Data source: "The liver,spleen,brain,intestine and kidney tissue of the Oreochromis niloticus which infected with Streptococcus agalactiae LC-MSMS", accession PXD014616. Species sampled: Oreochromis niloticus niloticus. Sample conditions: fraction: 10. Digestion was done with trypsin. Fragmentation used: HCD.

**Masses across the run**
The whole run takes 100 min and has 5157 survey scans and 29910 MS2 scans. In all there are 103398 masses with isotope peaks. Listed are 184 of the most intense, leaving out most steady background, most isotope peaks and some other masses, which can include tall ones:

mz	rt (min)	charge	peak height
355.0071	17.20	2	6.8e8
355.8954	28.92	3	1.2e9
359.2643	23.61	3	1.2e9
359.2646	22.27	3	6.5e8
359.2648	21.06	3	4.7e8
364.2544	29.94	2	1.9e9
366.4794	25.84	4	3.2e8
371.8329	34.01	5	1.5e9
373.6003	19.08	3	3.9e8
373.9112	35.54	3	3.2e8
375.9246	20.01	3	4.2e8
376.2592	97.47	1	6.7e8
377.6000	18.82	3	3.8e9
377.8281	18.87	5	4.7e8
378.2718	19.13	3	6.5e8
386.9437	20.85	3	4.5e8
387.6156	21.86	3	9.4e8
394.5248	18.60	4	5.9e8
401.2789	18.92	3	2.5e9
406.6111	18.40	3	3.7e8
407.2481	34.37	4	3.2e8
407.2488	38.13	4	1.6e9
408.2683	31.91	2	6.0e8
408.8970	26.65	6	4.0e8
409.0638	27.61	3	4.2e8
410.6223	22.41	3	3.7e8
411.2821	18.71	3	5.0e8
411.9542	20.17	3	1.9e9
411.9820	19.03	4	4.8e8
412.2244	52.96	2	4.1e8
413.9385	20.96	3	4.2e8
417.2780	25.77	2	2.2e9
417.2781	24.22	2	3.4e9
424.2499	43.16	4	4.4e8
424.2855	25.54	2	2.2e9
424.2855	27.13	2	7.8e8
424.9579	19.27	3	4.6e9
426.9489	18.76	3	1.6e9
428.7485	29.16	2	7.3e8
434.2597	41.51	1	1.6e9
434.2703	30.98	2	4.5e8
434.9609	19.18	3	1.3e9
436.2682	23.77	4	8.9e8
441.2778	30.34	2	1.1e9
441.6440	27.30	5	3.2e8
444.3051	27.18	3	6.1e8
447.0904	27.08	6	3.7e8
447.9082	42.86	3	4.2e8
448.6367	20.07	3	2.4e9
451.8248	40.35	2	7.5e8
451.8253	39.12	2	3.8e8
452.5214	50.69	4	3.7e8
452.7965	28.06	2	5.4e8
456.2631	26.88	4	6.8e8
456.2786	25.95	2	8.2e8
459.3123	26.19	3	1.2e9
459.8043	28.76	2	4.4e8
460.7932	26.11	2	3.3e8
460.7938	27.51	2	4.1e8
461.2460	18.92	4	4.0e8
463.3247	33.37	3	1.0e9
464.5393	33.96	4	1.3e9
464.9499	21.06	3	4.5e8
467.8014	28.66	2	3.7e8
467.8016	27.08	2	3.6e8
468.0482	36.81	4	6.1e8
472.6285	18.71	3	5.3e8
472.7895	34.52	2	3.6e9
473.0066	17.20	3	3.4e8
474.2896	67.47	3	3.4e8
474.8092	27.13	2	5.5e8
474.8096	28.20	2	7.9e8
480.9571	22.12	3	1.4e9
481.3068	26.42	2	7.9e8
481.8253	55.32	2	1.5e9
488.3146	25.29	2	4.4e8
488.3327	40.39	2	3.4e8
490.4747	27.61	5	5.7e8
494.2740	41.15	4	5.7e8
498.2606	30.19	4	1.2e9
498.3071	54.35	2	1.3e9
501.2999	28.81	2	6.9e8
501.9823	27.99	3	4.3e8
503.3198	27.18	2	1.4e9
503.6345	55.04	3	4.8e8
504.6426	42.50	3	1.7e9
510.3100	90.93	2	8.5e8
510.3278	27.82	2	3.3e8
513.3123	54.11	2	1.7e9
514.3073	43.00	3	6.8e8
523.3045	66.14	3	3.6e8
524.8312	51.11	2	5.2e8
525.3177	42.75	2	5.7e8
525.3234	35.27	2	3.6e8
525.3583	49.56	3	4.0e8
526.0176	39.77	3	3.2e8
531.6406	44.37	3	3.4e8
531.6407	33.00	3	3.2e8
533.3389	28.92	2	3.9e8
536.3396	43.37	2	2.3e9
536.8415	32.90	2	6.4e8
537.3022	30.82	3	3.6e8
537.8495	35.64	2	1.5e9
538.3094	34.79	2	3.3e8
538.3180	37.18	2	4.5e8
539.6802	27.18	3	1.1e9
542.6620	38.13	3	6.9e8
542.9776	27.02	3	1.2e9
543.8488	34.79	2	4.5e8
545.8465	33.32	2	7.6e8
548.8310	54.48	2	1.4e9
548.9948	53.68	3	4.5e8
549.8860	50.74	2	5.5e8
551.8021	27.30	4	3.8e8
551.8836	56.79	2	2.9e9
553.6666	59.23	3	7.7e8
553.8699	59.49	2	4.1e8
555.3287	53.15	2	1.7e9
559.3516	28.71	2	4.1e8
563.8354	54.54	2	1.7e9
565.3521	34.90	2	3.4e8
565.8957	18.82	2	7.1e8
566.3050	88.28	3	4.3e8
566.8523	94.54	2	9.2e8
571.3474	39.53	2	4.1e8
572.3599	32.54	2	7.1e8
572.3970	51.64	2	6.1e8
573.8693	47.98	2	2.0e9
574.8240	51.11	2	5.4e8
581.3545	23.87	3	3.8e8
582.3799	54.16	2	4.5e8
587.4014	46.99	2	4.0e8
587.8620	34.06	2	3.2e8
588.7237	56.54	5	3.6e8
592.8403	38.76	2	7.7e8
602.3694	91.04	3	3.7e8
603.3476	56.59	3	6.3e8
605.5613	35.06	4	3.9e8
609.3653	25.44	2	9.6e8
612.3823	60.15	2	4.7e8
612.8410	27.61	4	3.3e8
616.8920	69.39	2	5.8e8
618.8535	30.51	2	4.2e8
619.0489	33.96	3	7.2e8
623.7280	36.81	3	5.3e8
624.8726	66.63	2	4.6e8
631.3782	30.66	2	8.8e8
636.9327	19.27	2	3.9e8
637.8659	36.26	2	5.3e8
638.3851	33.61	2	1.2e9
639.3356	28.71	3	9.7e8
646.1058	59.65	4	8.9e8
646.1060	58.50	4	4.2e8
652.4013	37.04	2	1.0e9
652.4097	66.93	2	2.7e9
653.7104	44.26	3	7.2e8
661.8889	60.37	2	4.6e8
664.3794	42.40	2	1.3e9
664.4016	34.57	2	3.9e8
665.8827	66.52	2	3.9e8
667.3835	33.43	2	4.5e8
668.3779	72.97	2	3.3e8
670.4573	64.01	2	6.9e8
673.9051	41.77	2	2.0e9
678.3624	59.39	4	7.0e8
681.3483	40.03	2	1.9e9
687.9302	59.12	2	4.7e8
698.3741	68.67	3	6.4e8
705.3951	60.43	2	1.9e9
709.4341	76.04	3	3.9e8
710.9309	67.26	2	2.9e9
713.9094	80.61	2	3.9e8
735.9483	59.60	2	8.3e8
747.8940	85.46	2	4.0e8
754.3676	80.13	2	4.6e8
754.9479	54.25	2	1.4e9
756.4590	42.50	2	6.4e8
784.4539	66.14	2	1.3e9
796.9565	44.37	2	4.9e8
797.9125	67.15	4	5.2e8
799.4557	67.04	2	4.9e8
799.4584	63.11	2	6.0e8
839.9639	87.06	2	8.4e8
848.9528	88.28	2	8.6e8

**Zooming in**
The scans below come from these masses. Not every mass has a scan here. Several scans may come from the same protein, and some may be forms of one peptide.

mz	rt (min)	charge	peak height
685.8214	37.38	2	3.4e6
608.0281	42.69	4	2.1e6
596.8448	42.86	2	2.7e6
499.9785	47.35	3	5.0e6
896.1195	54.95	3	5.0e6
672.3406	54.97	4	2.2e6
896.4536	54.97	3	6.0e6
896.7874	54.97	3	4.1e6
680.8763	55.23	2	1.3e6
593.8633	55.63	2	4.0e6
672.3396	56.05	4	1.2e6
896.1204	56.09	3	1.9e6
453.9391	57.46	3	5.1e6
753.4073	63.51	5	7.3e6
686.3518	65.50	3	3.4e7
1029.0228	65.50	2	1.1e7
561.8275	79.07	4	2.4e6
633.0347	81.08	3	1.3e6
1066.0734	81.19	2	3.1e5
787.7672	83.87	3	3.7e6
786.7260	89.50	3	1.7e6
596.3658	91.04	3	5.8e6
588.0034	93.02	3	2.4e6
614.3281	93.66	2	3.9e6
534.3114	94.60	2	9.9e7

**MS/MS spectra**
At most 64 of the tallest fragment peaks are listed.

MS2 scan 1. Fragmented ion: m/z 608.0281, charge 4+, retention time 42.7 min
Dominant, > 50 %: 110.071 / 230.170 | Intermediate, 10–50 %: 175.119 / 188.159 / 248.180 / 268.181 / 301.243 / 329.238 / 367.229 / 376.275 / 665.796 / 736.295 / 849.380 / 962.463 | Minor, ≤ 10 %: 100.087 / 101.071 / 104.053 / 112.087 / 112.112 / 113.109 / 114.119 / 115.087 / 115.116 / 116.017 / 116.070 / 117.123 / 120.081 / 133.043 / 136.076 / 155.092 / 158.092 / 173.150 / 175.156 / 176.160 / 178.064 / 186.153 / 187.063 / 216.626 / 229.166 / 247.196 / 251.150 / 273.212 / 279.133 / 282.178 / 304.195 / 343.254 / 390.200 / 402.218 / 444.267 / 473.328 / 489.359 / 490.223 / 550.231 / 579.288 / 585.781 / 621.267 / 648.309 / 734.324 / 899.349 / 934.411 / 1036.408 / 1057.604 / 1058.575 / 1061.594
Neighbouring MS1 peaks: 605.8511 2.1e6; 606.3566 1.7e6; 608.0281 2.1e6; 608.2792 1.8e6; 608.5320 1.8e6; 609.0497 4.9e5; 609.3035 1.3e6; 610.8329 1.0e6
Peak assignments: no assignments
Proposed peptide: not identified

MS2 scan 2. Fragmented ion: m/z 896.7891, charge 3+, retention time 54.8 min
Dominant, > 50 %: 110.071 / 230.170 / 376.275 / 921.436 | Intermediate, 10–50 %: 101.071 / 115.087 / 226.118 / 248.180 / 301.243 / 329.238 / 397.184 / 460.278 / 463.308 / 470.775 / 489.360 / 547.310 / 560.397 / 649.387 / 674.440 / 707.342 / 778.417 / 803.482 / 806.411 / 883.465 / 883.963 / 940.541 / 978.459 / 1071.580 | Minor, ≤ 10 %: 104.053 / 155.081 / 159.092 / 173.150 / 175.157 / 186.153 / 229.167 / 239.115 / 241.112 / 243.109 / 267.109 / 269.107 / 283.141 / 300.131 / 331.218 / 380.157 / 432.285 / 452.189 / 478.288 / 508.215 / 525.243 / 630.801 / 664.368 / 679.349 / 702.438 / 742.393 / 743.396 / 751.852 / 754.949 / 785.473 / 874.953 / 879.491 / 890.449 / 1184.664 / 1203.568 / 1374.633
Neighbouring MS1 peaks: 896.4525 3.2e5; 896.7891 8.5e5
Peak assignments:
- 101.071: imm(Q)
- 104.053: imm(M)
- 110.071: imm(H)
- 155.081: internal-GP
- 226.118: internal-PQ
- 230.170: tag ion
- 239.115: internal-HE-CO
- 241.112: internal-MH-CO
- 243.109: internal-NQ
- 267.109: internal-HE
- 269.107: internal-MH
- 283.141: internal-GPQ
- 300.131: internal-QGN
- 301.243: a1
- 329.238: b1
- 376.275: y1
- 397.184: internal-PQGN
- 432.285: a2
- 452.189: internal-HENA
- 460.278: b2
- 470.775: y6^2+
- 489.360: y2
- 525.243: internal-PQGNQ
- 547.310: b3
- 560.397: y3
- 674.440: y4
- 679.349: a4
- 707.342: b4
- 742.393: y11^2+
- 778.417: a5
- 785.473: y5-H2O
- 803.482: y5
- 806.411: b5
- 874.953: y14-NH3^2+
- 883.465: y14^2+
- 883.963: y14^2+ isotope
- 890.449: p-NH3^3+
- 921.436: b6
- 940.541: y6
- 978.459: b7
- 1071.580: y7
- 1184.664: y8
- 1203.568: b9
- 1374.633: b11
Proposed peptide: (+229.16)-VMSC(+57.02)VN(+0.98)GPQGNQLMHENALK(+229.16) as its M+2 isotope (0.90)
From: a variant or close relative of Gamma-interferon-inducible lysosomal thiol reductase (A0A088PYZ7)

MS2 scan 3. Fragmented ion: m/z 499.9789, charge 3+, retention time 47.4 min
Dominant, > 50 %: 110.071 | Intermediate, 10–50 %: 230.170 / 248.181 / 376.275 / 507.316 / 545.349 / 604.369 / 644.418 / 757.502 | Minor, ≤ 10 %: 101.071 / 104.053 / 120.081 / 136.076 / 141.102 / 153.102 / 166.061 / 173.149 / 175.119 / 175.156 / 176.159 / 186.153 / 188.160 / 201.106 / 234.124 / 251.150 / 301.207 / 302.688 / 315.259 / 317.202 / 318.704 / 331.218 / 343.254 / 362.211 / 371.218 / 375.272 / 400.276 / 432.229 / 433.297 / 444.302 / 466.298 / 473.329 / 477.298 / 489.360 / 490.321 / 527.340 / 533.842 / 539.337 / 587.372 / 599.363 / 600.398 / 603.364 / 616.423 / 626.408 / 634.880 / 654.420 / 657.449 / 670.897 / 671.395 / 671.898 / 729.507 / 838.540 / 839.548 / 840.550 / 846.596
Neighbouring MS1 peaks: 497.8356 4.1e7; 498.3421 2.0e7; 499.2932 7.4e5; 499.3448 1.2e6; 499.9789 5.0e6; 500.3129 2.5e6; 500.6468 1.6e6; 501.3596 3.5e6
Peak assignments:
- 104.053: imm(M)
- 110.071: imm(H)
- 230.170: tag ion
- 251.150: internal-LH
- 302.688: y3^2+
- 331.218: b1
- 371.218: y4^2+
- 376.275: y1
- 444.302: b2
- 477.298: y6^2+
- 507.316: y2
- 527.340: b3-H2O
- 545.349: b3
- 604.369: y3
- 616.423: a4
- 626.408: b4-H2O
- 644.418: b4
- 729.507: a5
- 757.502: b5
Proposed peptide: (+229.16)-TLTVLHPMK(+229.16) (0.99)
From: Protein YIPF (YIPF5, I3JP72)

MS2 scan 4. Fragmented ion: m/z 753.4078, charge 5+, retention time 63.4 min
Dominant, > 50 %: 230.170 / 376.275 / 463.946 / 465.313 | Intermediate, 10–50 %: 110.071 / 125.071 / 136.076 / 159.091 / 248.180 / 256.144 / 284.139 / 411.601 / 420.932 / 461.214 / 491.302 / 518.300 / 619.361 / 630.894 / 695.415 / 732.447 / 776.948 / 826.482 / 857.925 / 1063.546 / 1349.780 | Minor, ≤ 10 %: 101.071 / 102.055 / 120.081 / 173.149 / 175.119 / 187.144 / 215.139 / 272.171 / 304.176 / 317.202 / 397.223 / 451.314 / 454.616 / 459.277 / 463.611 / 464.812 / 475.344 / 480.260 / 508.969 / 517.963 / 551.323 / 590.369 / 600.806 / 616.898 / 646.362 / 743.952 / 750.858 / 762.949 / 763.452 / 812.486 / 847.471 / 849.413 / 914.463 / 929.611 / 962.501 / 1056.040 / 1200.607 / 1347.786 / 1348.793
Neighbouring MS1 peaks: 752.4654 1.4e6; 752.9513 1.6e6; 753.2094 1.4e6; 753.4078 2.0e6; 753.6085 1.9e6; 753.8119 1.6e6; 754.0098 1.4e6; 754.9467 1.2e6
Peak assignments:
- 101.071: imm(Q)
- 102.055: imm(E)
- 110.071: imm(H)
- 136.076: imm(Y)
- 159.091: imm(W)
- 187.144: internal-IT-CO
- 215.139: internal-IT
- 230.170: tag ion
- 256.144: internal-PW-CO
- 284.139: internal-PW
- 376.275: y1
- 397.223: internal-PWI
- 420.932: b8^3+
- 459.277: b3
- 461.214: internal-PPHE
- 463.946: b9^3+
- 465.313: b5^2+
- 491.302: y2
- 518.300: b10^3+
- 551.323: b11^3+
- 600.806: y8^2+
- 619.361: y3
- 630.894: b8^2+
- 695.415: b9^2+
- 732.447: y4
- 750.858: y11^2+
- 776.948: b10^2+
- 826.482: b11^2+
- 847.471: y5
- 849.413: y13-NH3^2+
- 857.925: y13^2+
- 914.463: y14^2+
- 929.611: b5
- 962.501: y6
- 1056.040: y16^2+
- 1063.546: y7
- 1200.607: y8
Proposed peptide: (+229.16)-TAGLK(+229.16)PPHEYVPWITINGEHTDDLQDK(+229.16) as its M+1 isotope (0.99)
From: a variant or close relative of Gamma-interferon-inducible lysosomal thiol reductase (A0A088PYZ7)

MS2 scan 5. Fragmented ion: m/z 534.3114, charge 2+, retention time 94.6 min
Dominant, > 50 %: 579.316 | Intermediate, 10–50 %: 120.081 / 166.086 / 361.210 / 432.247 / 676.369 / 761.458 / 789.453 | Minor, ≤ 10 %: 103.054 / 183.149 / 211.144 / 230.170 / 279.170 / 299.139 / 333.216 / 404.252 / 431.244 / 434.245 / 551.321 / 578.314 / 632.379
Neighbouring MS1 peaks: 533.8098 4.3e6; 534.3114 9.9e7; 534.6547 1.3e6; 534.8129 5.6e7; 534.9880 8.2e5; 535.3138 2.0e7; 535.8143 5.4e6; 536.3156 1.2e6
Peak assignments:
- 120.081: imm(F)
- 166.086: y1
- 183.149: internal-PI-CO
- 211.144: internal-PI
- 230.170: tag ion
- 279.170: y2
- 333.216: a1
- 361.210: b1
- 404.252: a2
- 432.247: b2
- 551.321: a3
- 579.316: b3
- 676.369: b4
- 761.458: a5
- 789.453: b5
Proposed peptide: (+229.16)-MAFPIIF (0.99)
From: Gamma-interferon-inducible lysosomal thiol reductase (A0A088PYZ7)

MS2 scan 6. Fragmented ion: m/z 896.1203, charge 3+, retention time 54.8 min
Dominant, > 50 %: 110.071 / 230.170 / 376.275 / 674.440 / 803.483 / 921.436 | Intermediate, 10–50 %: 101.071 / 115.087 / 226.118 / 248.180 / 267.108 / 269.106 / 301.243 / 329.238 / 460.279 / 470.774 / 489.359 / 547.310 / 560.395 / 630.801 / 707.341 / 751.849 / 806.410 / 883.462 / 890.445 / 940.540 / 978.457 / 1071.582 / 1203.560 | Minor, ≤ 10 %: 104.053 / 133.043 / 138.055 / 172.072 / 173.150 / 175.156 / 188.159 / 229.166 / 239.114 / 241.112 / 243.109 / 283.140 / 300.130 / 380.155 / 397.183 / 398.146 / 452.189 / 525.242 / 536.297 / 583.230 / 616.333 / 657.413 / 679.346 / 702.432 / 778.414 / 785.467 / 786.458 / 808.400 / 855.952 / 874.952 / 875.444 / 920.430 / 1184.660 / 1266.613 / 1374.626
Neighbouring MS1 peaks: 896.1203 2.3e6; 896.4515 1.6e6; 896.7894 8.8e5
Peak assignments:
- 101.071: imm(Q)
- 104.053: imm(M)
- 110.071: imm(H)
- 133.043: imm(C(cam))
- 172.072: internal-GN
- 226.118: internal-PQ
- 230.170: tag ion
- 239.114: internal-HE-CO
- 241.112: internal-MH-CO
- 243.109: internal-NQ
- 267.108: internal-HE
- 269.106: internal-MH
- 283.140: internal-GPQ
- 300.130: internal-QGN
- 301.243: a1
- 329.238: b1
- 376.275: y1
- 397.183: internal-PQGN
- 398.146: internal-MHE
- 452.189: internal-HENA
- 460.279: b2
- 470.774: y6^2+
- 489.359: y2
- 525.242: internal-PQGNQ
- 536.297: y7^2+
- 547.310: b3
- 560.395: y3
- 657.413: y4-NH3
- 674.440: y4
- 679.346: a4
- 707.341: b4
- 778.414: a5
- 785.467: y5-H2O
- 786.458: y5-NH3
- 803.483: y5
- 806.410: b5
- 874.952: y14-NH3^2+
- 883.462: y14^2+
- 890.445: p-NH3^3+
- 921.436: b6
- 940.540: y6
- 978.457: b7
- 1071.582: y7
- 1184.660: y8
- 1203.560: b9
- 1374.626: b11
Proposed peptide: (+229.16)-VMSC(+57.02)VN(+0.98)GPQGNQLMHENALK(+229.16) (0.99)
From: a variant or close relative of Gamma-interferon-inducible lysosomal thiol reductase (A0A088PYZ7)

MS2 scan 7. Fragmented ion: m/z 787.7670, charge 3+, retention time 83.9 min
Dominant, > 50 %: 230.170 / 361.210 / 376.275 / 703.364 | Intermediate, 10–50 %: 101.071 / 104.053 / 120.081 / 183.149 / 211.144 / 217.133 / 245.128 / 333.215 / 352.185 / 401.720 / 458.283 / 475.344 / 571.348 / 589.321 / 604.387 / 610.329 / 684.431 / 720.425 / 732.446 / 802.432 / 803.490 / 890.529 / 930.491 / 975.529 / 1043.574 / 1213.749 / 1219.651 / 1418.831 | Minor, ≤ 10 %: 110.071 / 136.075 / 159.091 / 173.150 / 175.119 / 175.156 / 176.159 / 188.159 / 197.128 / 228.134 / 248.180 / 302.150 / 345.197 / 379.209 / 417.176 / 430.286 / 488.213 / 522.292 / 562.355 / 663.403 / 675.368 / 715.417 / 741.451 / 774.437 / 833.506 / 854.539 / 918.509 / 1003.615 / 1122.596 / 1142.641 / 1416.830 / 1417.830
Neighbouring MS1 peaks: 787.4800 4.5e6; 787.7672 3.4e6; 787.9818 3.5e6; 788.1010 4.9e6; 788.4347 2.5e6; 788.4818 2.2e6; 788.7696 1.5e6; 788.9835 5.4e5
Peak assignments:
- 101.071: imm(Q)
- 104.053: imm(M)
- 120.081: imm(F)
- 197.128: internal-VP
- 217.133: internal-PF-CO
- 228.134: internal-VQ
- 230.170: tag ion
- 245.128: internal-PF
- 302.150: internal-PFG
- 345.197: b1
- 376.275: y1
- 417.176: internal-PFGN(+0.98)
- 430.286: a2
- 458.283: b2
- 475.344: y2
- 488.213: internal-PFGN(+0.98)A
- 589.321: b3
- 604.387: y3
- 610.329: y9^2+
- 675.368: a4
- 703.364: b4
- 715.417: y4-NH3
- 732.446: y4
- 774.437: a5
- 802.432: b5
- 918.509: y6
- 930.491: b6
- 975.529: y7
- 1043.574: b7
- 1122.596: y8
- 1142.641: b8
- 1219.651: y9
Proposed peptide: (+229.16)-DIMNVQLVPFGN(+0.98)AQEVK(+229.16) (0.99)
From: Gamma-interferon-inducible lysosomal thiol reductase (A0A088PYZ7)

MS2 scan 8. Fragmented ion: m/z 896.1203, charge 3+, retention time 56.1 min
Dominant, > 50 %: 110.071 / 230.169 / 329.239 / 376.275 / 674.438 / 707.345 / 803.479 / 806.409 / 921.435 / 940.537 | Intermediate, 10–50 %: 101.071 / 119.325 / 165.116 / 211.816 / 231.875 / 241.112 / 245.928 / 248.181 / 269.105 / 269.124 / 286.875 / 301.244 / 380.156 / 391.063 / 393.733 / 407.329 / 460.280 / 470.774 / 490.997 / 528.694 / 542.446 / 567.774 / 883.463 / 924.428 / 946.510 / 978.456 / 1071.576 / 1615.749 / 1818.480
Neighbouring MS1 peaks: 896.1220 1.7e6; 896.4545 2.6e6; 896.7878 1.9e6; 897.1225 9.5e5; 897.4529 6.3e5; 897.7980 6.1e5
The same precursor as scan 6. Shared peaks include scan 6's b7, y1, y4, y5, y6, y6^2+, y7 and y14^2+.
Peak assignments:
- 101.071: imm(Q)
- 110.071: imm(H)
- 230.169: tag ion
- 241.112: internal-MH-CO
- 269.105: internal-MH
- 301.244: a1
- 329.239: b1
- 376.275: y1
- 393.733: y5-NH3^2+
- 460.280: b2
- 470.774: y6^2+
- 674.438: y4
- 707.345: b4
- 803.479: y5
- 806.409: b5
- 883.463: y14^2+
- 921.435: b6
- 940.537: y6
- 978.456: b7
- 1071.576: y7
Proposed peptide: (+229.16)-VMSC(+57.02)VN(+0.98)GPQGNQLMHENALK(+229.16) (0.99)
From: a variant or close relative of Gamma-interferon-inducible lysosomal thiol reductase (A0A088PYZ7)

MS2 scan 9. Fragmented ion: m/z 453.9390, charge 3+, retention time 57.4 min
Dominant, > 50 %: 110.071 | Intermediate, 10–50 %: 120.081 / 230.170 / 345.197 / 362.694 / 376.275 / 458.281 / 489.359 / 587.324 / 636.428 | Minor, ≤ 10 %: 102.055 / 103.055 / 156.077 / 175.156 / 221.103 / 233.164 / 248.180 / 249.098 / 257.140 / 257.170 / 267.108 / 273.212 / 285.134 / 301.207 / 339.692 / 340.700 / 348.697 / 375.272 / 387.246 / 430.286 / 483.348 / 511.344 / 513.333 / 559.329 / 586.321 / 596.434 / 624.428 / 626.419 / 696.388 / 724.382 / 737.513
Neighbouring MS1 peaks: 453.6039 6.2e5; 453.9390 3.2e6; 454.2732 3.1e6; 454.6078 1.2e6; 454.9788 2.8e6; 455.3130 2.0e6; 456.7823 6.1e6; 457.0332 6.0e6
Peak assignments:
- 102.055: imm(E)
- 110.071: imm(H)
- 120.081: imm(F)
- 230.170: tag ion
- 249.098: internal-EH-H2O
- 257.140: internal-HF-CO
- 267.108: internal-EH
- 285.134: internal-HF
- 345.197: b1
- 362.694: b4^2+
- 376.275: y1
- 387.246: y4^2+
- 430.286: a2
- 458.281: b2
- 489.359: y2
- 559.329: a3
- 587.324: b3
- 636.428: y3
- 696.388: a4
- 724.382: b4
Proposed peptide: (+229.16)-DLEHFLK(+229.16) (0.99)
From: Beta-galactosidase (GLB1, I3KM07)

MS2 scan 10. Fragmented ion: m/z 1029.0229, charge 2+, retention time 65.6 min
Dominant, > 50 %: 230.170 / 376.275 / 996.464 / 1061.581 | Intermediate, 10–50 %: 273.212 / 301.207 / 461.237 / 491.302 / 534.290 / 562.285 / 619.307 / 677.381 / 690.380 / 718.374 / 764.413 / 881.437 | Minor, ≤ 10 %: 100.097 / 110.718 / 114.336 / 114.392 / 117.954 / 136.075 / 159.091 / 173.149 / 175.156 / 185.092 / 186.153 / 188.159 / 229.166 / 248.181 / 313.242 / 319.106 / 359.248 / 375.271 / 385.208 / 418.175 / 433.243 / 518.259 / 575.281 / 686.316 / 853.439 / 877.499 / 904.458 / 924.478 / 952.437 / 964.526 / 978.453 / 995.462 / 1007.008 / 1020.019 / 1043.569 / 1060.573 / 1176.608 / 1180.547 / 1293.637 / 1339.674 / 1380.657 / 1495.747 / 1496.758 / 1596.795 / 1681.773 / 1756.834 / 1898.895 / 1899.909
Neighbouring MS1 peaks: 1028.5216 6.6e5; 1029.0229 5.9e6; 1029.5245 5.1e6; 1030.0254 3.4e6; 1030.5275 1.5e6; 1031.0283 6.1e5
Peak assignments:
- 136.075: imm(Y)
- 159.091: imm(W)
- 185.092: internal-PS
- 230.170: tag ion
- 273.212: a1
- 301.207: b1
- 319.106: internal-C(+57.02)TG
- 359.248: y1-NH3
- 376.275: y1
- 385.208: internal-PSLS
- 418.175: internal-C(+57.02)TGV
- 433.243: a2
- 461.237: b2
- 491.302: y2
- 534.290: a3
- 562.285: b3
- 619.307: b4
- 677.381: y3
- 686.316: internal-PSLSWD
- 690.380: a5
- 718.374: b5
- 764.413: y4
- 853.439: a6
- 877.499: y5
- 881.437: b6
- 964.526: y6
- 978.453: b7-H2O
- 996.464: b7
- 1020.019: p-H2O^2+
- 1043.569: y7-H2O
- 1061.581: y7
- 1176.608: y8
- 1180.547: b9
- 1293.637: b10
- 1339.674: y9
- 1380.657: b11
- 1495.747: y11
- 1496.758: y11 isotope
- 1596.795: y12
- 1681.773: b13
- 1756.834: y13
Proposed peptide: (+229.16)-AC(+57.02)TGVYDPSLSWDK(+229.16) (0.99)
From: Gamma-interferon-inducible lysosomal thiol reductase (A0A088PYZ7)

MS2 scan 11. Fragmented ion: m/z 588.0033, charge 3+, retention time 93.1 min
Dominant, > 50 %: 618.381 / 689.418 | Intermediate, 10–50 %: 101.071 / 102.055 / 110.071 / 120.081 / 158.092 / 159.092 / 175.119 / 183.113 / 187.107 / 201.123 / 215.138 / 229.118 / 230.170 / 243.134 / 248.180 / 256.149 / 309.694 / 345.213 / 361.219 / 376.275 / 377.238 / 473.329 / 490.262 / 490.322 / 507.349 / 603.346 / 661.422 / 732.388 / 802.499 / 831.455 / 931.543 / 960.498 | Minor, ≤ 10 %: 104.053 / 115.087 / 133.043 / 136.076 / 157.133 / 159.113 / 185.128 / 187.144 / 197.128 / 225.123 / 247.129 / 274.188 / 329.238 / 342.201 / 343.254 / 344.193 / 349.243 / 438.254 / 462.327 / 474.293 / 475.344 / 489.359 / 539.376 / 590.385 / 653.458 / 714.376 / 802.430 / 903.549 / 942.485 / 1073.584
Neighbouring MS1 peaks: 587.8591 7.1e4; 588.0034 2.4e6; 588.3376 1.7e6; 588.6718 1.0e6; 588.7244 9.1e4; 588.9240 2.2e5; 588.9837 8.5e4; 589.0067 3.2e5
Peak assignments:
- 101.071: imm(Q)
- 102.055: imm(E)
- 120.081: imm(F)
- 157.133: internal-AL-CO
- 158.092: y1-NH3
- 159.113: internal-SV-CO
- 175.119: y1
- 185.128: internal-AL
- 187.107: internal-SV
- 201.123: internal-EV-CO
- 215.138: internal-LE-CO
- 225.123: internal-LE-H2O
- 229.118: internal-EV
- 230.170: tag ion
- 243.134: internal-LE
- 274.188: y2
- 342.201: internal-LEV
- 344.193: y3-NH3
- 349.243: a1
- 361.219: y3
- 377.238: b1
- 462.327: a2
- 490.262: y4
- 490.322: b2
- 590.385: a3
- 603.346: y5
- 618.381: b3
- 661.422: a4
- 689.418: b4
- 714.376: y6-H2O
- 732.388: y6
- 802.499: b5
- 831.455: y7
- 903.549: a6
- 931.543: b6
- 942.485: y8-H2O
- 960.498: y8
- 1073.584: y9
Proposed peptide: (+229.16)-FLQALEVELESVR (0.99)
From: Keratin, type 1, gene c5 (krt1-c5, A0A669E9Q6) (or a close relative)

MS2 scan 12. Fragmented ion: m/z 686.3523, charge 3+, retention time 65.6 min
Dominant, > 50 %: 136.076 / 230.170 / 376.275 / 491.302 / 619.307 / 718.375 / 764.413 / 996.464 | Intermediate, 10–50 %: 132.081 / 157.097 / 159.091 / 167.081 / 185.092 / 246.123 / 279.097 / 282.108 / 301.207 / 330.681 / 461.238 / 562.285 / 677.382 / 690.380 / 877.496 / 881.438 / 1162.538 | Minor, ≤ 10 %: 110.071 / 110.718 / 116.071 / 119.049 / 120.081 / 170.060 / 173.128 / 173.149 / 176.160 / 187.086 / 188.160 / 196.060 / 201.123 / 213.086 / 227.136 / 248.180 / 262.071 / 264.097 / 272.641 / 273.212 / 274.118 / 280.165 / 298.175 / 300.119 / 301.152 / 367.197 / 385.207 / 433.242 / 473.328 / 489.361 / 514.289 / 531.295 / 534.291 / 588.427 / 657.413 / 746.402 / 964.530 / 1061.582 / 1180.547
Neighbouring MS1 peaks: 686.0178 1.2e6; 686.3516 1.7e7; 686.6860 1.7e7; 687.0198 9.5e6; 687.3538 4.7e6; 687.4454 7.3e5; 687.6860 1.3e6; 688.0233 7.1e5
Same neutral mass as scan 10, in a different charge state and at about the same time. Recurring here: that scan's b9, y1, y2, y3, y4, y5, y6 and y7.
Peak assignments:
- 136.076: imm(Y)
- 157.097: internal-GV
- 159.091: imm(W)
- 167.081: internal-PS-H2O
- 173.128: internal-SL-CO
- 185.092: internal-PS
- 201.123: internal-SL
- 213.086: internal-DP
- 230.170: tag ion
- 246.123: internal-SW-CO
- 273.212: a1
- 274.118: internal-SW
- 279.097: internal-YD
- 280.165: internal-PSL-H2O
- 282.108: internal-DPS-H2O
- 298.175: internal-PSL
- 300.119: internal-DPS
- 301.207: b1
- 330.681: y3-NH3^2+
- 376.275: y1
- 385.207: internal-PSLS
- 433.242: a2
- 461.238: b2
- 491.302: y2
- 531.295: y7^2+
- 534.291: a3
- 562.285: b3
- 619.307: b4
- 677.382: y3
- 690.380: a5
- 718.375: b5
- 746.402: y4-H2O
- 764.413: y4
- 877.496: y5
- 881.438: b6
- 964.530: y6
- 996.464: b7
- 1061.582: y7
- 1162.538: b9-H2O
- 1180.547: b9
Proposed peptide: (+229.16)-AC(+57.02)TGVYDPSLSWDK(+229.16) (0.99)
From: Gamma-interferon-inducible lysosomal thiol reductase (A0A088PYZ7)

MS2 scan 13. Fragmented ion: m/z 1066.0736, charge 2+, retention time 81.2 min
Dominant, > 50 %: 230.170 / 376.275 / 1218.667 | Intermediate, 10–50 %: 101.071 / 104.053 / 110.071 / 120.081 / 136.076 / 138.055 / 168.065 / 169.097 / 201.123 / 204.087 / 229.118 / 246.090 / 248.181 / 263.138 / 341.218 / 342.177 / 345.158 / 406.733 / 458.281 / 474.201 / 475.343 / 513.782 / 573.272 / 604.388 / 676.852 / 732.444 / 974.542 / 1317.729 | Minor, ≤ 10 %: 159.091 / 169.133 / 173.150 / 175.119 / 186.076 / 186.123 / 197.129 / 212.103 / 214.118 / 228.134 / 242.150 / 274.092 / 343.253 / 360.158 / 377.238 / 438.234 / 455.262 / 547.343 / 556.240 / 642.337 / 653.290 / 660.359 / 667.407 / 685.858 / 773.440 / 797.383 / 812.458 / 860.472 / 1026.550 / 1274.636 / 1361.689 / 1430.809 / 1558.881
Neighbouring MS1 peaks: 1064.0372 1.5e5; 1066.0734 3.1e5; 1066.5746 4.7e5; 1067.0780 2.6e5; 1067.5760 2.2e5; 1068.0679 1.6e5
Relative to scan 7, this peptide measures about 230.15 Da lighter. Shared peaks include that scan's y1, y2, y3 and y4.
Peak assignments:
- 101.071: imm(Q)
- 104.053: imm(M)
- 120.081: imm(F)
- 201.123: a2
- 229.118: b2
- 230.170: tag ion
- 341.218: internal-VQL
- 342.177: internal-NVQ
- 345.158: internal-MNV
- 360.158: b3
- 376.275: y1
- 455.262: internal-NVQL
- 474.201: b4
- 475.343: y2
- 556.240: b5-NH3
- 573.272: b5
- 604.388: y3
- 732.444: y4
- 797.383: b7-NH3
- 974.542: y7
- 1218.667: y9
- 1317.729: y10
- 1430.809: y11
- 1558.881: y12
Proposed peptide: DIMNVQLVPFGNAQEVK(+229.16) (0.99)
From: Gamma-interferon-inducible lysosomal thiol reductase (A0A088PYZ7)

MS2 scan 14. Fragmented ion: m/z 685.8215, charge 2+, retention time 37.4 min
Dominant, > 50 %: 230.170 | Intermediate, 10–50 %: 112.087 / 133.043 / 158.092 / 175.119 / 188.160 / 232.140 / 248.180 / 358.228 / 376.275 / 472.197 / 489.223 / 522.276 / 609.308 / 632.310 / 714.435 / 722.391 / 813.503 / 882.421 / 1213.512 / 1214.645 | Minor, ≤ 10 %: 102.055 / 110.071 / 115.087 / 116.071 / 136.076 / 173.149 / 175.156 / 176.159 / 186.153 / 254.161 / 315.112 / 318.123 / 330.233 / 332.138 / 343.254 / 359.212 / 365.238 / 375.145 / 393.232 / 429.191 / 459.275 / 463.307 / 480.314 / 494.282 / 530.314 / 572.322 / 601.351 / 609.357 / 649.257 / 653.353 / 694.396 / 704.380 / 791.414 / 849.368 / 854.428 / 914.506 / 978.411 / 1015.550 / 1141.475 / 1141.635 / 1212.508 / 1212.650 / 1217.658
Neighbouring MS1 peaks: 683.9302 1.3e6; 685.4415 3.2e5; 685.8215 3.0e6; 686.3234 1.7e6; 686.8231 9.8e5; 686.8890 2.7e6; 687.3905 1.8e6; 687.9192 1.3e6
Peak assignments:
- 102.055: imm(E)
- 112.087: imm(R-NH3)
- 133.043: imm(C(cam))
- 136.076: imm(Y)
- 158.092: y1-NH3
- 175.119: y1
- 230.170: tag ion
- 315.112: internal-C(+57.02)PG
- 318.123: y2-NH3
- 365.238: a1
- 375.145: y3-NH3
- 393.232: b1
- 472.197: y4-NH3
- 489.223: y4
- 494.282: a2
- 522.276: b2
- 609.308: b3
- 649.257: y5
- 694.396: a4
- 704.380: b4-H2O
- 722.391: b4
- 849.368: y7
- 854.428: a5
- 882.421: b5
- 978.411: y8
Proposed peptide: (+229.16)-YESLC(+57.02)PGC(+57.02)R (0.99)
From: Gamma-interferon-inducible lysosomal thiol reductase (A0A088PYZ7)

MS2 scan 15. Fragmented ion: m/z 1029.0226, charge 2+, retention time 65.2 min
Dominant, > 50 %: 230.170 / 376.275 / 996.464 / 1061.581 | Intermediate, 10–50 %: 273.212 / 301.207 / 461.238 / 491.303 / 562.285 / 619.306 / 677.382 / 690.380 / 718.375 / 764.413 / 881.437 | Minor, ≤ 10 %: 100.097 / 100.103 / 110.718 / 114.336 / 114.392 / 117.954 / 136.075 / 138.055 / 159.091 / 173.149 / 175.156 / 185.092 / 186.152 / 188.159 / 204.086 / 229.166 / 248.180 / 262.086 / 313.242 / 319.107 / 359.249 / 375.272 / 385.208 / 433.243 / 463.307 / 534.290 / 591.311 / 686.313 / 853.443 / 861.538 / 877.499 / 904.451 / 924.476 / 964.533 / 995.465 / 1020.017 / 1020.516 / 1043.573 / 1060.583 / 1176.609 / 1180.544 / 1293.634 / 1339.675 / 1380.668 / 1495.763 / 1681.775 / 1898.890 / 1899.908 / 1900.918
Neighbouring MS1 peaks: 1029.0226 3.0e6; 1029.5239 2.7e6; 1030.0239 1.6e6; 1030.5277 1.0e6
Same precursor as scan 10 and at about the same time. The peaks in common include that scan's y3, y4, y5, y6, y7, y8, y9 and y11.
Peak assignments:
- 136.075: imm(Y)
- 159.091: imm(W)
- 185.092: internal-PS
- 230.170: tag ion
- 262.086: internal-C(+57.02)T
- 273.212: a1
- 301.207: b1
- 319.107: internal-C(+57.02)TG
- 359.249: y1-NH3
- 376.275: y1
- 385.208: internal-PSLS
- 433.243: a2
- 461.238: b2
- 491.303: y2
- 534.290: a3
- 562.285: b3
- 591.311: a4
- 619.306: b4
- 677.382: y3
- 686.313: internal-PSLSWD
- 690.380: a5
- 718.375: b5
- 764.413: y4
- 853.443: a6
- 877.499: y5
- 881.437: b6
- 964.533: y6
- 996.464: b7
- 1020.017: p-H2O^2+
- 1020.516: p-NH3^2+
- 1043.573: y7-H2O
- 1061.581: y7
- 1176.609: y8
- 1180.544: b9
- 1293.634: b10
- 1339.675: y9
- 1380.668: b11
- 1495.763: y11
- 1681.775: b13
Proposed peptide: (+229.16)-AC(+57.02)TGVYDPSLSWDK(+229.16) (0.99)
From: Gamma-interferon-inducible lysosomal thiol reductase (A0A088PYZ7)

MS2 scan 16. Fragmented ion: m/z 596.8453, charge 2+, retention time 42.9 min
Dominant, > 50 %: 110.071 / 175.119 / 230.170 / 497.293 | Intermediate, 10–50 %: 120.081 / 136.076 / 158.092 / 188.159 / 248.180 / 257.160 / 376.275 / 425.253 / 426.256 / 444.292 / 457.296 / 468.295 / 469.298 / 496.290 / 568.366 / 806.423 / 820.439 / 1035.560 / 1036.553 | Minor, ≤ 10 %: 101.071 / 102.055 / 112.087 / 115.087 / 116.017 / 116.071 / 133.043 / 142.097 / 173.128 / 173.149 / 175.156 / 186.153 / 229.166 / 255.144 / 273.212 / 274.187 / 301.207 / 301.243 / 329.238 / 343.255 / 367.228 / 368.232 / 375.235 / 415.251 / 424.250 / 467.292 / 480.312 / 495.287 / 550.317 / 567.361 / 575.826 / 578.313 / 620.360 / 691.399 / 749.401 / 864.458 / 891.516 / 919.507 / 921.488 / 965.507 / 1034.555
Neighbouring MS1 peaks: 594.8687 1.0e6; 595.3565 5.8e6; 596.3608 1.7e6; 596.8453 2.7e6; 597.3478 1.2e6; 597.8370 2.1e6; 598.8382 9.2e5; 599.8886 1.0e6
Peak assignments:
- 101.071: imm(Q)
- 102.055: imm(E)
- 112.087: imm(R-NH3)
- 136.076: imm(Y)
- 158.092: y1-NH3
- 175.119: y1
- 230.170: tag ion
- 257.160: y2-NH3
- 274.187: y2
- 301.243: a1
- 329.238: b1
- 444.292: y4
- 457.296: b2
- 620.360: b3
- 749.401: b4
- 806.423: b5
- 864.458: y7
- 891.516: a6
- 919.507: b6
Proposed peptide: (+229.16)-VQYEGIVR (0.99)
From: Keratin, type 1, gene c5 (krt1-c5, A0A669E9Q6) (or a close relative)

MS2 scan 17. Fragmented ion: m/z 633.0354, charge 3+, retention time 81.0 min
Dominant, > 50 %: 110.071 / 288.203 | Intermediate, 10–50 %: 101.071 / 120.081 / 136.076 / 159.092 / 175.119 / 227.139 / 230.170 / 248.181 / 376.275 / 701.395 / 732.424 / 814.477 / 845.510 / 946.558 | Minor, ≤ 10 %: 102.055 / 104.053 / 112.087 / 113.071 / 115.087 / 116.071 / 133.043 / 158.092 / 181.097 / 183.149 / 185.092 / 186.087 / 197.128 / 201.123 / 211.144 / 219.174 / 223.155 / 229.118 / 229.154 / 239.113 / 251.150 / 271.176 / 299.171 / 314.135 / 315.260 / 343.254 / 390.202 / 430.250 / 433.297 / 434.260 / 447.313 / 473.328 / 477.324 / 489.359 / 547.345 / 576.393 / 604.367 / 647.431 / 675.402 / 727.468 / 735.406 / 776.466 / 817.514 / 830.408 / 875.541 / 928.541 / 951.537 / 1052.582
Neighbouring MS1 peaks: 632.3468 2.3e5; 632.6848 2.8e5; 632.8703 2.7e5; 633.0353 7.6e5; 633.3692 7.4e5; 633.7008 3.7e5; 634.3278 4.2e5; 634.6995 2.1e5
Peak assignments:
- 101.071: imm(Q)
- 110.071: imm(H)
- 112.087: imm(R-NH3)
- 120.081: imm(F)
- 158.092: y1-NH3
- 175.119: y1
- 186.087: internal-QG
- 201.123: internal-ID-CO
- 223.155: internal-HL-CO
- 229.118: internal-ID
- 230.170: tag ion
- 239.113: internal-TH
- 251.150: internal-HL
- 271.176: y2-NH3
- 288.203: y2
- 299.171: internal-LQG
- 434.260: b2
- 547.345: b3
- 675.402: b4
- 701.395: y6
- 732.424: b5
- 814.477: y7
- 817.514: a6
- 845.510: b6
- 928.541: b7-H2O
- 946.558: b7
- 951.537: y8
- 1052.582: y9
Proposed peptide: (+229.16)-GFLQGLTHLGQIDLR (0.99)
From: LRRCT domain-containing protein (I3KYC2)

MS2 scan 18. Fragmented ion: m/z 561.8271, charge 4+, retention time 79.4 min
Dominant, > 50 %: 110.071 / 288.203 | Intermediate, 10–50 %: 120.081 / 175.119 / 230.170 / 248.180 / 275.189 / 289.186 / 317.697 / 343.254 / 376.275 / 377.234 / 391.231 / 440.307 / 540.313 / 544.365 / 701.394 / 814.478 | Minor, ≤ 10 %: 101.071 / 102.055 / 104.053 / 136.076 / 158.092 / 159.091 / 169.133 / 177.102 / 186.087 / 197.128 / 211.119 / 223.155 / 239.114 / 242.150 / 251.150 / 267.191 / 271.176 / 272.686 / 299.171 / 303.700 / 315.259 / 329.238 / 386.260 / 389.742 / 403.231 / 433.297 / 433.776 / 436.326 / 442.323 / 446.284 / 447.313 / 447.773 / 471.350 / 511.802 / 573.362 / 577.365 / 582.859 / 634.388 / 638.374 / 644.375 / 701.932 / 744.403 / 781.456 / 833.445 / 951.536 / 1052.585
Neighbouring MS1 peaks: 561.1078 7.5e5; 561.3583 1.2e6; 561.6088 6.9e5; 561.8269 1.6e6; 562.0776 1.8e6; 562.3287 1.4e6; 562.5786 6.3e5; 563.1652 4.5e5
Compared with scan 17, the neutral mass is about 347.19 Da heavier. Recurring here: scan 17's y1, y2, y6, y7, y8 and y9. Moved by the same mass: scan 17's b2 to 781.456 (b5 here).
Peak assignments:
- 101.071: imm(Q)
- 110.071: imm(H)
- 120.081: imm(F)
- 158.092: y1-NH3
- 175.119: y1
- 186.087: internal-QG
- 211.119: internal-TH-CO
- 223.155: internal-HL-CO
- 230.170: tag ion
- 239.114: internal-TH
- 242.150: internal-LQ
- 251.150: internal-HL
- 271.176: y2-NH3
- 288.203: y2
- 289.186: b3^2+
- 299.171: internal-LQG
- 315.259: a1
- 317.697: b4^2+
- 343.254: b1
- 391.231: b5^2+
- 403.231: y3
- 440.307: b2
- 447.773: b6^2+
- 511.802: b7^2+
- 540.313: b8^2+
- 577.365: b3
- 634.388: b4
- 638.374: b10-H2O^2+
- 644.375: y5
- 701.394: y6
- 781.456: b5
- 814.478: y7
- 951.536: y8
- 1052.585: y9
Proposed peptide: (+229.16)-LPHGFLQGLTHLGQIDLR (0.99)
From: LRRCT domain-containing protein (I3KYC2)

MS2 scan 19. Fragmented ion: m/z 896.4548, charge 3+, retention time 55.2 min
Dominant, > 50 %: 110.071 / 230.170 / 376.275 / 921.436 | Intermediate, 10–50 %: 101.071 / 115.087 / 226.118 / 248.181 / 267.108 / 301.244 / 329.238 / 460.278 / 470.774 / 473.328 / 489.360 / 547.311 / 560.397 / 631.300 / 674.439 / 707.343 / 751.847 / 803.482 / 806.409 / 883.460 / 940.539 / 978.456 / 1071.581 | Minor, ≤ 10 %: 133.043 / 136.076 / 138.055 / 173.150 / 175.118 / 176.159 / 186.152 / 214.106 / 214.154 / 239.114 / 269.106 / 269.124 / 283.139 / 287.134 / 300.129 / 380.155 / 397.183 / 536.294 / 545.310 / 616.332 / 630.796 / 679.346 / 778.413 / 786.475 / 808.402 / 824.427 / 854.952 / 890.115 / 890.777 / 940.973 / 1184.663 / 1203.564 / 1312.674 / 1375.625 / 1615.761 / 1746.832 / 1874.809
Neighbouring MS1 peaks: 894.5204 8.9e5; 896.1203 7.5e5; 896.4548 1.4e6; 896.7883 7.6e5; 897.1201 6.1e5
Peak assignments:
- 101.071: imm(Q)
- 110.071: imm(H)
- 133.043: imm(C(cam))
- 226.118: internal-PQ
- 230.170: tag ion
- 239.114: internal-HE-CO
- 267.108: internal-HE
- 269.106: internal-MH
- 283.139: internal-GPQ
- 300.129: internal-QGN
- 301.244: a1
- 329.238: b1
- 376.275: y1
- 397.183: internal-PQGN
- 460.278: b2
- 470.774: y6^2+
- 489.360: y2
- 536.294: y7^2+
- 547.311: b3
- 560.397: y3
- 674.439: y4
- 679.346: a4
- 707.343: b4
- 778.413: a5
- 803.482: y5
- 806.409: b5
- 854.952: y13^2+
- 883.460: y14^2+
- 890.115: p-H2O^3+
- 921.436: b6
- 940.539: y6
- 940.973: y15^2+
- 978.456: b7
- 1071.581: y7
- 1184.663: y8
- 1203.564: b9
- 1615.761: b13
Proposed peptide: (+229.16)-VMSC(+57.02)VN(+0.98)GPQGNQLMHENALK(+229.16) as its M+1 isotope (0.90)
From: a variant or close relative of Gamma-interferon-inducible lysosomal thiol reductase (A0A088PYZ7)

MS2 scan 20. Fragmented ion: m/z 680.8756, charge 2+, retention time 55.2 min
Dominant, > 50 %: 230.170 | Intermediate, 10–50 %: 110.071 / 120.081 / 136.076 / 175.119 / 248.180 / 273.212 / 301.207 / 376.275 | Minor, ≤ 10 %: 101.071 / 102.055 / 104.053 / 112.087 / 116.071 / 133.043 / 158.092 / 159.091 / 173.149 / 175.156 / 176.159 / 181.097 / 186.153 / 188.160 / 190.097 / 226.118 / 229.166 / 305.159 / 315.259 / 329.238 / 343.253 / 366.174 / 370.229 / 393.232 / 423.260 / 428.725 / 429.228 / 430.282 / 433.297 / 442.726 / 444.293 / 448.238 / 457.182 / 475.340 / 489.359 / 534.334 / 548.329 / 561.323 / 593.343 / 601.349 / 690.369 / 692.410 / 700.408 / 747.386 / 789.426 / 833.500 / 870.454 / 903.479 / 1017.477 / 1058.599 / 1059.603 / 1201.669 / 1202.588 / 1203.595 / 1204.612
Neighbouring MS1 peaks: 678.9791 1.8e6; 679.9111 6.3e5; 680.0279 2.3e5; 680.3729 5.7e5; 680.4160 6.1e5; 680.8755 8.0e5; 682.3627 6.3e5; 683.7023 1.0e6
Peak assignments:
- 112.087: imm(R-NH3)
- 120.081: imm(F)
- 136.076: imm(Y)
- 158.092: y1-NH3
- 175.119: y1
- 230.170: tag ion
- 305.159: y2-NH3
- 315.259: a1
- 343.253: b1
- 430.282: b2
- 593.343: b3
- 692.410: b4
- 1017.477: y9
Proposed peptide: (+229.16)-ISYVSTSAFR as its M+1 isotope (0.65)
From: LRRCT domain-containing protein (I3KYC2), if the peptide is right

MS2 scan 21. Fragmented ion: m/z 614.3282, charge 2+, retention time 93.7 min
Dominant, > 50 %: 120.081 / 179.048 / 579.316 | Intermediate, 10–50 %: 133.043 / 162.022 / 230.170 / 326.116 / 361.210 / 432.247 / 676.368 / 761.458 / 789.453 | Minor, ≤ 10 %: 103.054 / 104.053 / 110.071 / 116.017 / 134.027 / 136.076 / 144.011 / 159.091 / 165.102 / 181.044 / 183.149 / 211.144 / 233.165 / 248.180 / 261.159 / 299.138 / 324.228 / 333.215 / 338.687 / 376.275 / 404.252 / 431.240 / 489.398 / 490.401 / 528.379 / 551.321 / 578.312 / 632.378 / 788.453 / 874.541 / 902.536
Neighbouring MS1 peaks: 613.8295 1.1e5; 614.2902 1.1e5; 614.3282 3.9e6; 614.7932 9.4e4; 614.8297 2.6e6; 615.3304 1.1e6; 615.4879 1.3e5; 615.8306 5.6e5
Relative to scan 5, the neutral mass is about 160.03 Da heavier. Recurring here: scan 5's b1, b2, b3, b4 and b5. Moved by the same mass: scan 5's y1 to 326.116 (y2 here).
Peak assignments:
- 104.053: imm(M)
- 120.081: imm(F)
- 133.043: imm(C(cam))
- 179.048: y1
- 183.149: internal-PI-CO
- 211.144: internal-PI
- 230.170: tag ion
- 233.165: internal-IF-CO
- 261.159: internal-IF
- 324.228: internal-PII
- 326.116: y2
- 333.215: a1
- 361.210: b1
- 404.252: a2
- 432.247: b2
- 551.321: a3
- 579.316: b3
- 676.368: b4
- 761.458: a5
- 789.453: b5
- 874.541: a6
- 902.536: b6
Proposed peptide: (+229.16)-MAFPIIFC(+57.02) (0.99)
From: Gamma-interferon-inducible lysosomal thiol reductase (A0A088PYZ7)

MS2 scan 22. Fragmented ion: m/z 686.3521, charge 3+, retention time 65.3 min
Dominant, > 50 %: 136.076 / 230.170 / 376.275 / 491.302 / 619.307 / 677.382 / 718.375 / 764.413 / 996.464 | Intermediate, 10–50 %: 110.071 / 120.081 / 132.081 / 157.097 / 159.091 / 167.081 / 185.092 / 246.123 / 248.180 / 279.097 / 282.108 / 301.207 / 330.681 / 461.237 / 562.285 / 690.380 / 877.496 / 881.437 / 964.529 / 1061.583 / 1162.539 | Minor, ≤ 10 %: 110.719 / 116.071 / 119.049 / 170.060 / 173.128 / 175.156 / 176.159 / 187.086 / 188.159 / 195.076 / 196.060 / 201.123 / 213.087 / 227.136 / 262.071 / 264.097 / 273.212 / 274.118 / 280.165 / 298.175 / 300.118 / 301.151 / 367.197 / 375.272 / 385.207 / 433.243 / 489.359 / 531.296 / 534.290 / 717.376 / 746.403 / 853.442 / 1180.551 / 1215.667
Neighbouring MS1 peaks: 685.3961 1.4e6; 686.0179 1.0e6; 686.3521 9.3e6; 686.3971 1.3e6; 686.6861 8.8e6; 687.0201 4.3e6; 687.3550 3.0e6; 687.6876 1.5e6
The same precursor as scan 12 and at about the same time. The peaks in common include that scan's y1, y2, y3, y4, y5, y6, y7 and y7^2+.
Peak assignments:
- 136.076: imm(Y)
- 157.097: internal-GV
- 159.091: imm(W)
- 167.081: internal-PS-H2O
- 173.128: internal-SL-CO
- 185.092: internal-PS
- 201.123: internal-SL
- 213.087: internal-DP
- 230.170: tag ion
- 246.123: internal-SW-CO
- 273.212: a1
- 274.118: internal-SW
- 279.097: internal-YD
- 280.165: internal-PSL-H2O
- 282.108: internal-DPS-H2O
- 298.175: internal-PSL
- 300.118: internal-DPS
- 301.207: b1
- 330.681: y3-NH3^2+
- 376.275: y1
- 385.207: internal-PSLS
- 433.243: a2
- 461.237: b2
- 491.302: y2
- 531.296: y7^2+
- 534.290: a3
- 562.285: b3
- 619.307: b4
- 677.382: y3
- 690.380: a5
- 718.375: b5
- 746.403: y4-H2O
- 764.413: y4
- 853.442: a6
- 877.496: y5
- 881.437: b6
- 964.529: y6
- 996.464: b7
- 1061.583: y7
- 1162.539: b9-H2O
- 1180.551: b9
Proposed peptide: (+229.16)-AC(+57.02)TGVYDPSLSWDK(+229.16) (0.99)
From: Gamma-interferon-inducible lysosomal thiol reductase (A0A088PYZ7)

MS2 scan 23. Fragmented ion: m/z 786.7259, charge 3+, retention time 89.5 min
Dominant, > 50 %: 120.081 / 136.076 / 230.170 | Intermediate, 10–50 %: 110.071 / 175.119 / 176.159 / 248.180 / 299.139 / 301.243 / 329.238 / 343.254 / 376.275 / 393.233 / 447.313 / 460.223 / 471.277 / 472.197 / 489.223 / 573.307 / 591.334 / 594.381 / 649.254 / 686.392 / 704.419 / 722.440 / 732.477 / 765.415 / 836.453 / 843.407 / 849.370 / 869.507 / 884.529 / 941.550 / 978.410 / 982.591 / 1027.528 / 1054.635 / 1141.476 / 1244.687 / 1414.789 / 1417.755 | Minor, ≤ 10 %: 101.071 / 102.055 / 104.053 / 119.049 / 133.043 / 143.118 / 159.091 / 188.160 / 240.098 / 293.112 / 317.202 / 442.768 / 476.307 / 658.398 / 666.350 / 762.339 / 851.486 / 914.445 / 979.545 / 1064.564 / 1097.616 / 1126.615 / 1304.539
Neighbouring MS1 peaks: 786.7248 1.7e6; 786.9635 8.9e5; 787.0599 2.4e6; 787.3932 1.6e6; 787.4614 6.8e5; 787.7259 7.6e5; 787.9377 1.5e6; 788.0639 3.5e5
Relative to scan 14, this peptide measures about 987.53 Da heavier. The peaks in common include that scan's y1, y4, y5, y7 and y8.
Peak assignments:
- 102.055: imm(E)
- 133.043: imm(C(cam))
- 136.076: imm(Y)
- 175.119: y1
- 230.170: tag ion
- 317.202: a1
- 460.223: b2
- 472.197: y4-NH3
- 489.223: y4
- 573.307: b3
- 649.254: y5
- 658.398: a4
- 686.392: b4
- 762.339: y6
- 849.370: y7
- 884.529: b6
- 941.550: b7
- 978.410: y8
- 1054.635: b8
- 1141.476: y9
- 1304.539: y10
Proposed peptide: (+229.16)-DDLIVVGLYYESLC(+57.02)PGC(+57.02)R (0.99)
From: Gamma-interferon-inducible lysosomal thiol reductase (A0A088PYZ7)

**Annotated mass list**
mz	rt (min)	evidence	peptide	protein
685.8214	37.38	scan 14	(+229.16)-YESLC(+57.02)PGC(+57.02)R	Gamma-interferon-inducible lysosomal thiol reductase (A0A088PYZ7)
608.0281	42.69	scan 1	unknown	-
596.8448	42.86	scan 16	(+229.16)-VQYEGIVR	krt1-c5 (or a close relative)
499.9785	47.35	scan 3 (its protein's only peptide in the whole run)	(+229.16)-TLTVLHPMK(+229.16)	YIPF5 (rests on one peptide)
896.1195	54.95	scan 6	(+229.16)-VMSC(+57.02)VN(+0.98)GPQGNQLMHENALK(+229.16)	a variant or close relative of Gamma-interferon-inducible lysosomal thiol reductase (A0A088PYZ7)
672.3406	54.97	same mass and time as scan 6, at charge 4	(+229.16)-VMSC(+57.02)VN(+0.98)GPQGNQLMHENALK(+229.16)	a variant or close relative of Gamma-interferon-inducible lysosomal thiol reductase (A0A088PYZ7)
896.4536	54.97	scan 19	(+229.16)-VMSC(+57.02)VN(+0.98)GPQGNQLMHENALK(+229.16) as its M+1 isotope	a variant or close relative of Gamma-interferon-inducible lysosomal thiol reductase (A0A088PYZ7)
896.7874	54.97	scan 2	(+229.16)-VMSC(+57.02)VN(+0.98)GPQGNQLMHENALK(+229.16) as its M+2 isotope	a variant or close relative of Gamma-interferon-inducible lysosomal thiol reductase (A0A088PYZ7)
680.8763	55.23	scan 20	(+229.16)-ISYVSTSAFR as its M+1 isotope (uncertain)	LRRCT domain-containing protein (I3KYC2), if the peptide is right
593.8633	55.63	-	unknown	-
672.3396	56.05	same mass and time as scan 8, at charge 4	(+229.16)-VMSC(+57.02)VN(+0.98)GPQGNQLMHENALK(+229.16)	a variant or close relative of Gamma-interferon-inducible lysosomal thiol reductase (A0A088PYZ7)
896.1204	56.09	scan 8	(+229.16)-VMSC(+57.02)VN(+0.98)GPQGNQLMHENALK(+229.16)	a variant or close relative of Gamma-interferon-inducible lysosomal thiol reductase (A0A088PYZ7)
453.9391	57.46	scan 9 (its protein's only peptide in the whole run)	(+229.16)-DLEHFLK(+229.16)	GLB1 (rests on one peptide)
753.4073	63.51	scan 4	(+229.16)-TAGLK(+229.16)PPHEYVPWITINGEHTDDLQDK(+229.16) as its M+1 isotope	a variant or close relative of Gamma-interferon-inducible lysosomal thiol reductase (A0A088PYZ7)
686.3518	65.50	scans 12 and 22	(+229.16)-AC(+57.02)TGVYDPSLSWDK(+229.16)	Gamma-interferon-inducible lysosomal thiol reductase (A0A088PYZ7)
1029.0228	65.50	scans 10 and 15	(+229.16)-AC(+57.02)TGVYDPSLSWDK(+229.16)	Gamma-interferon-inducible lysosomal thiol reductase (A0A088PYZ7)
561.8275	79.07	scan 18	(+229.16)-LPHGFLQGLTHLGQIDLR	LRRCT domain-containing protein (I3KYC2)
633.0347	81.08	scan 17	(+229.16)-GFLQGLTHLGQIDLR	LRRCT domain-containing protein (I3KYC2)
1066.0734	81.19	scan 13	DIMNVQLVPFGNAQEVK(+229.16)	Gamma-interferon-inducible lysosomal thiol reductase (A0A088PYZ7)
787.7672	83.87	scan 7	(+229.16)-DIMNVQLVPFGN(+0.98)AQEVK(+229.16)	Gamma-interferon-inducible lysosomal thiol reductase (A0A088PYZ7)
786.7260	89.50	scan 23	(+229.16)-DDLIVVGLYYESLC(+57.02)PGC(+57.02)R	Gamma-interferon-inducible lysosomal thiol reductase (A0A088PYZ7)
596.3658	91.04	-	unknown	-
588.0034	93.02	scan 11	(+229.16)-FLQALEVELESVR	krt1-c5 (or a close relative)
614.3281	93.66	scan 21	(+229.16)-MAFPIIFC(+57.02)	Gamma-interferon-inducible lysosomal thiol reductase (A0A088PYZ7)
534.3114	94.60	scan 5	(+229.16)-MAFPIIF	Gamma-interferon-inducible lysosomal thiol reductase (A0A088PYZ7)

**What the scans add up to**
- Scans 2, 4, 5, 6, 7, 8, 10, 12, 13, 14, 15, 19, 21, 22 and 23: 8 peptides of Gamma-interferon-inducible lysosomal thiol reductase (A0A088PYZ7) or of its close relatives.
- Scans 11 and 16: 2 peptides of Keratin, type 1, gene c5 (krt1-c5, A0A669E9Q6). These scans cover residues 244-251 and 292-304 of its 428 residues.
- Scans 17 and 18: 2 peptides of LRRCT domain-containing protein (I3KYC2). These scans cover residues 371-388 of its 566 residues. Scan 20 may belong here too.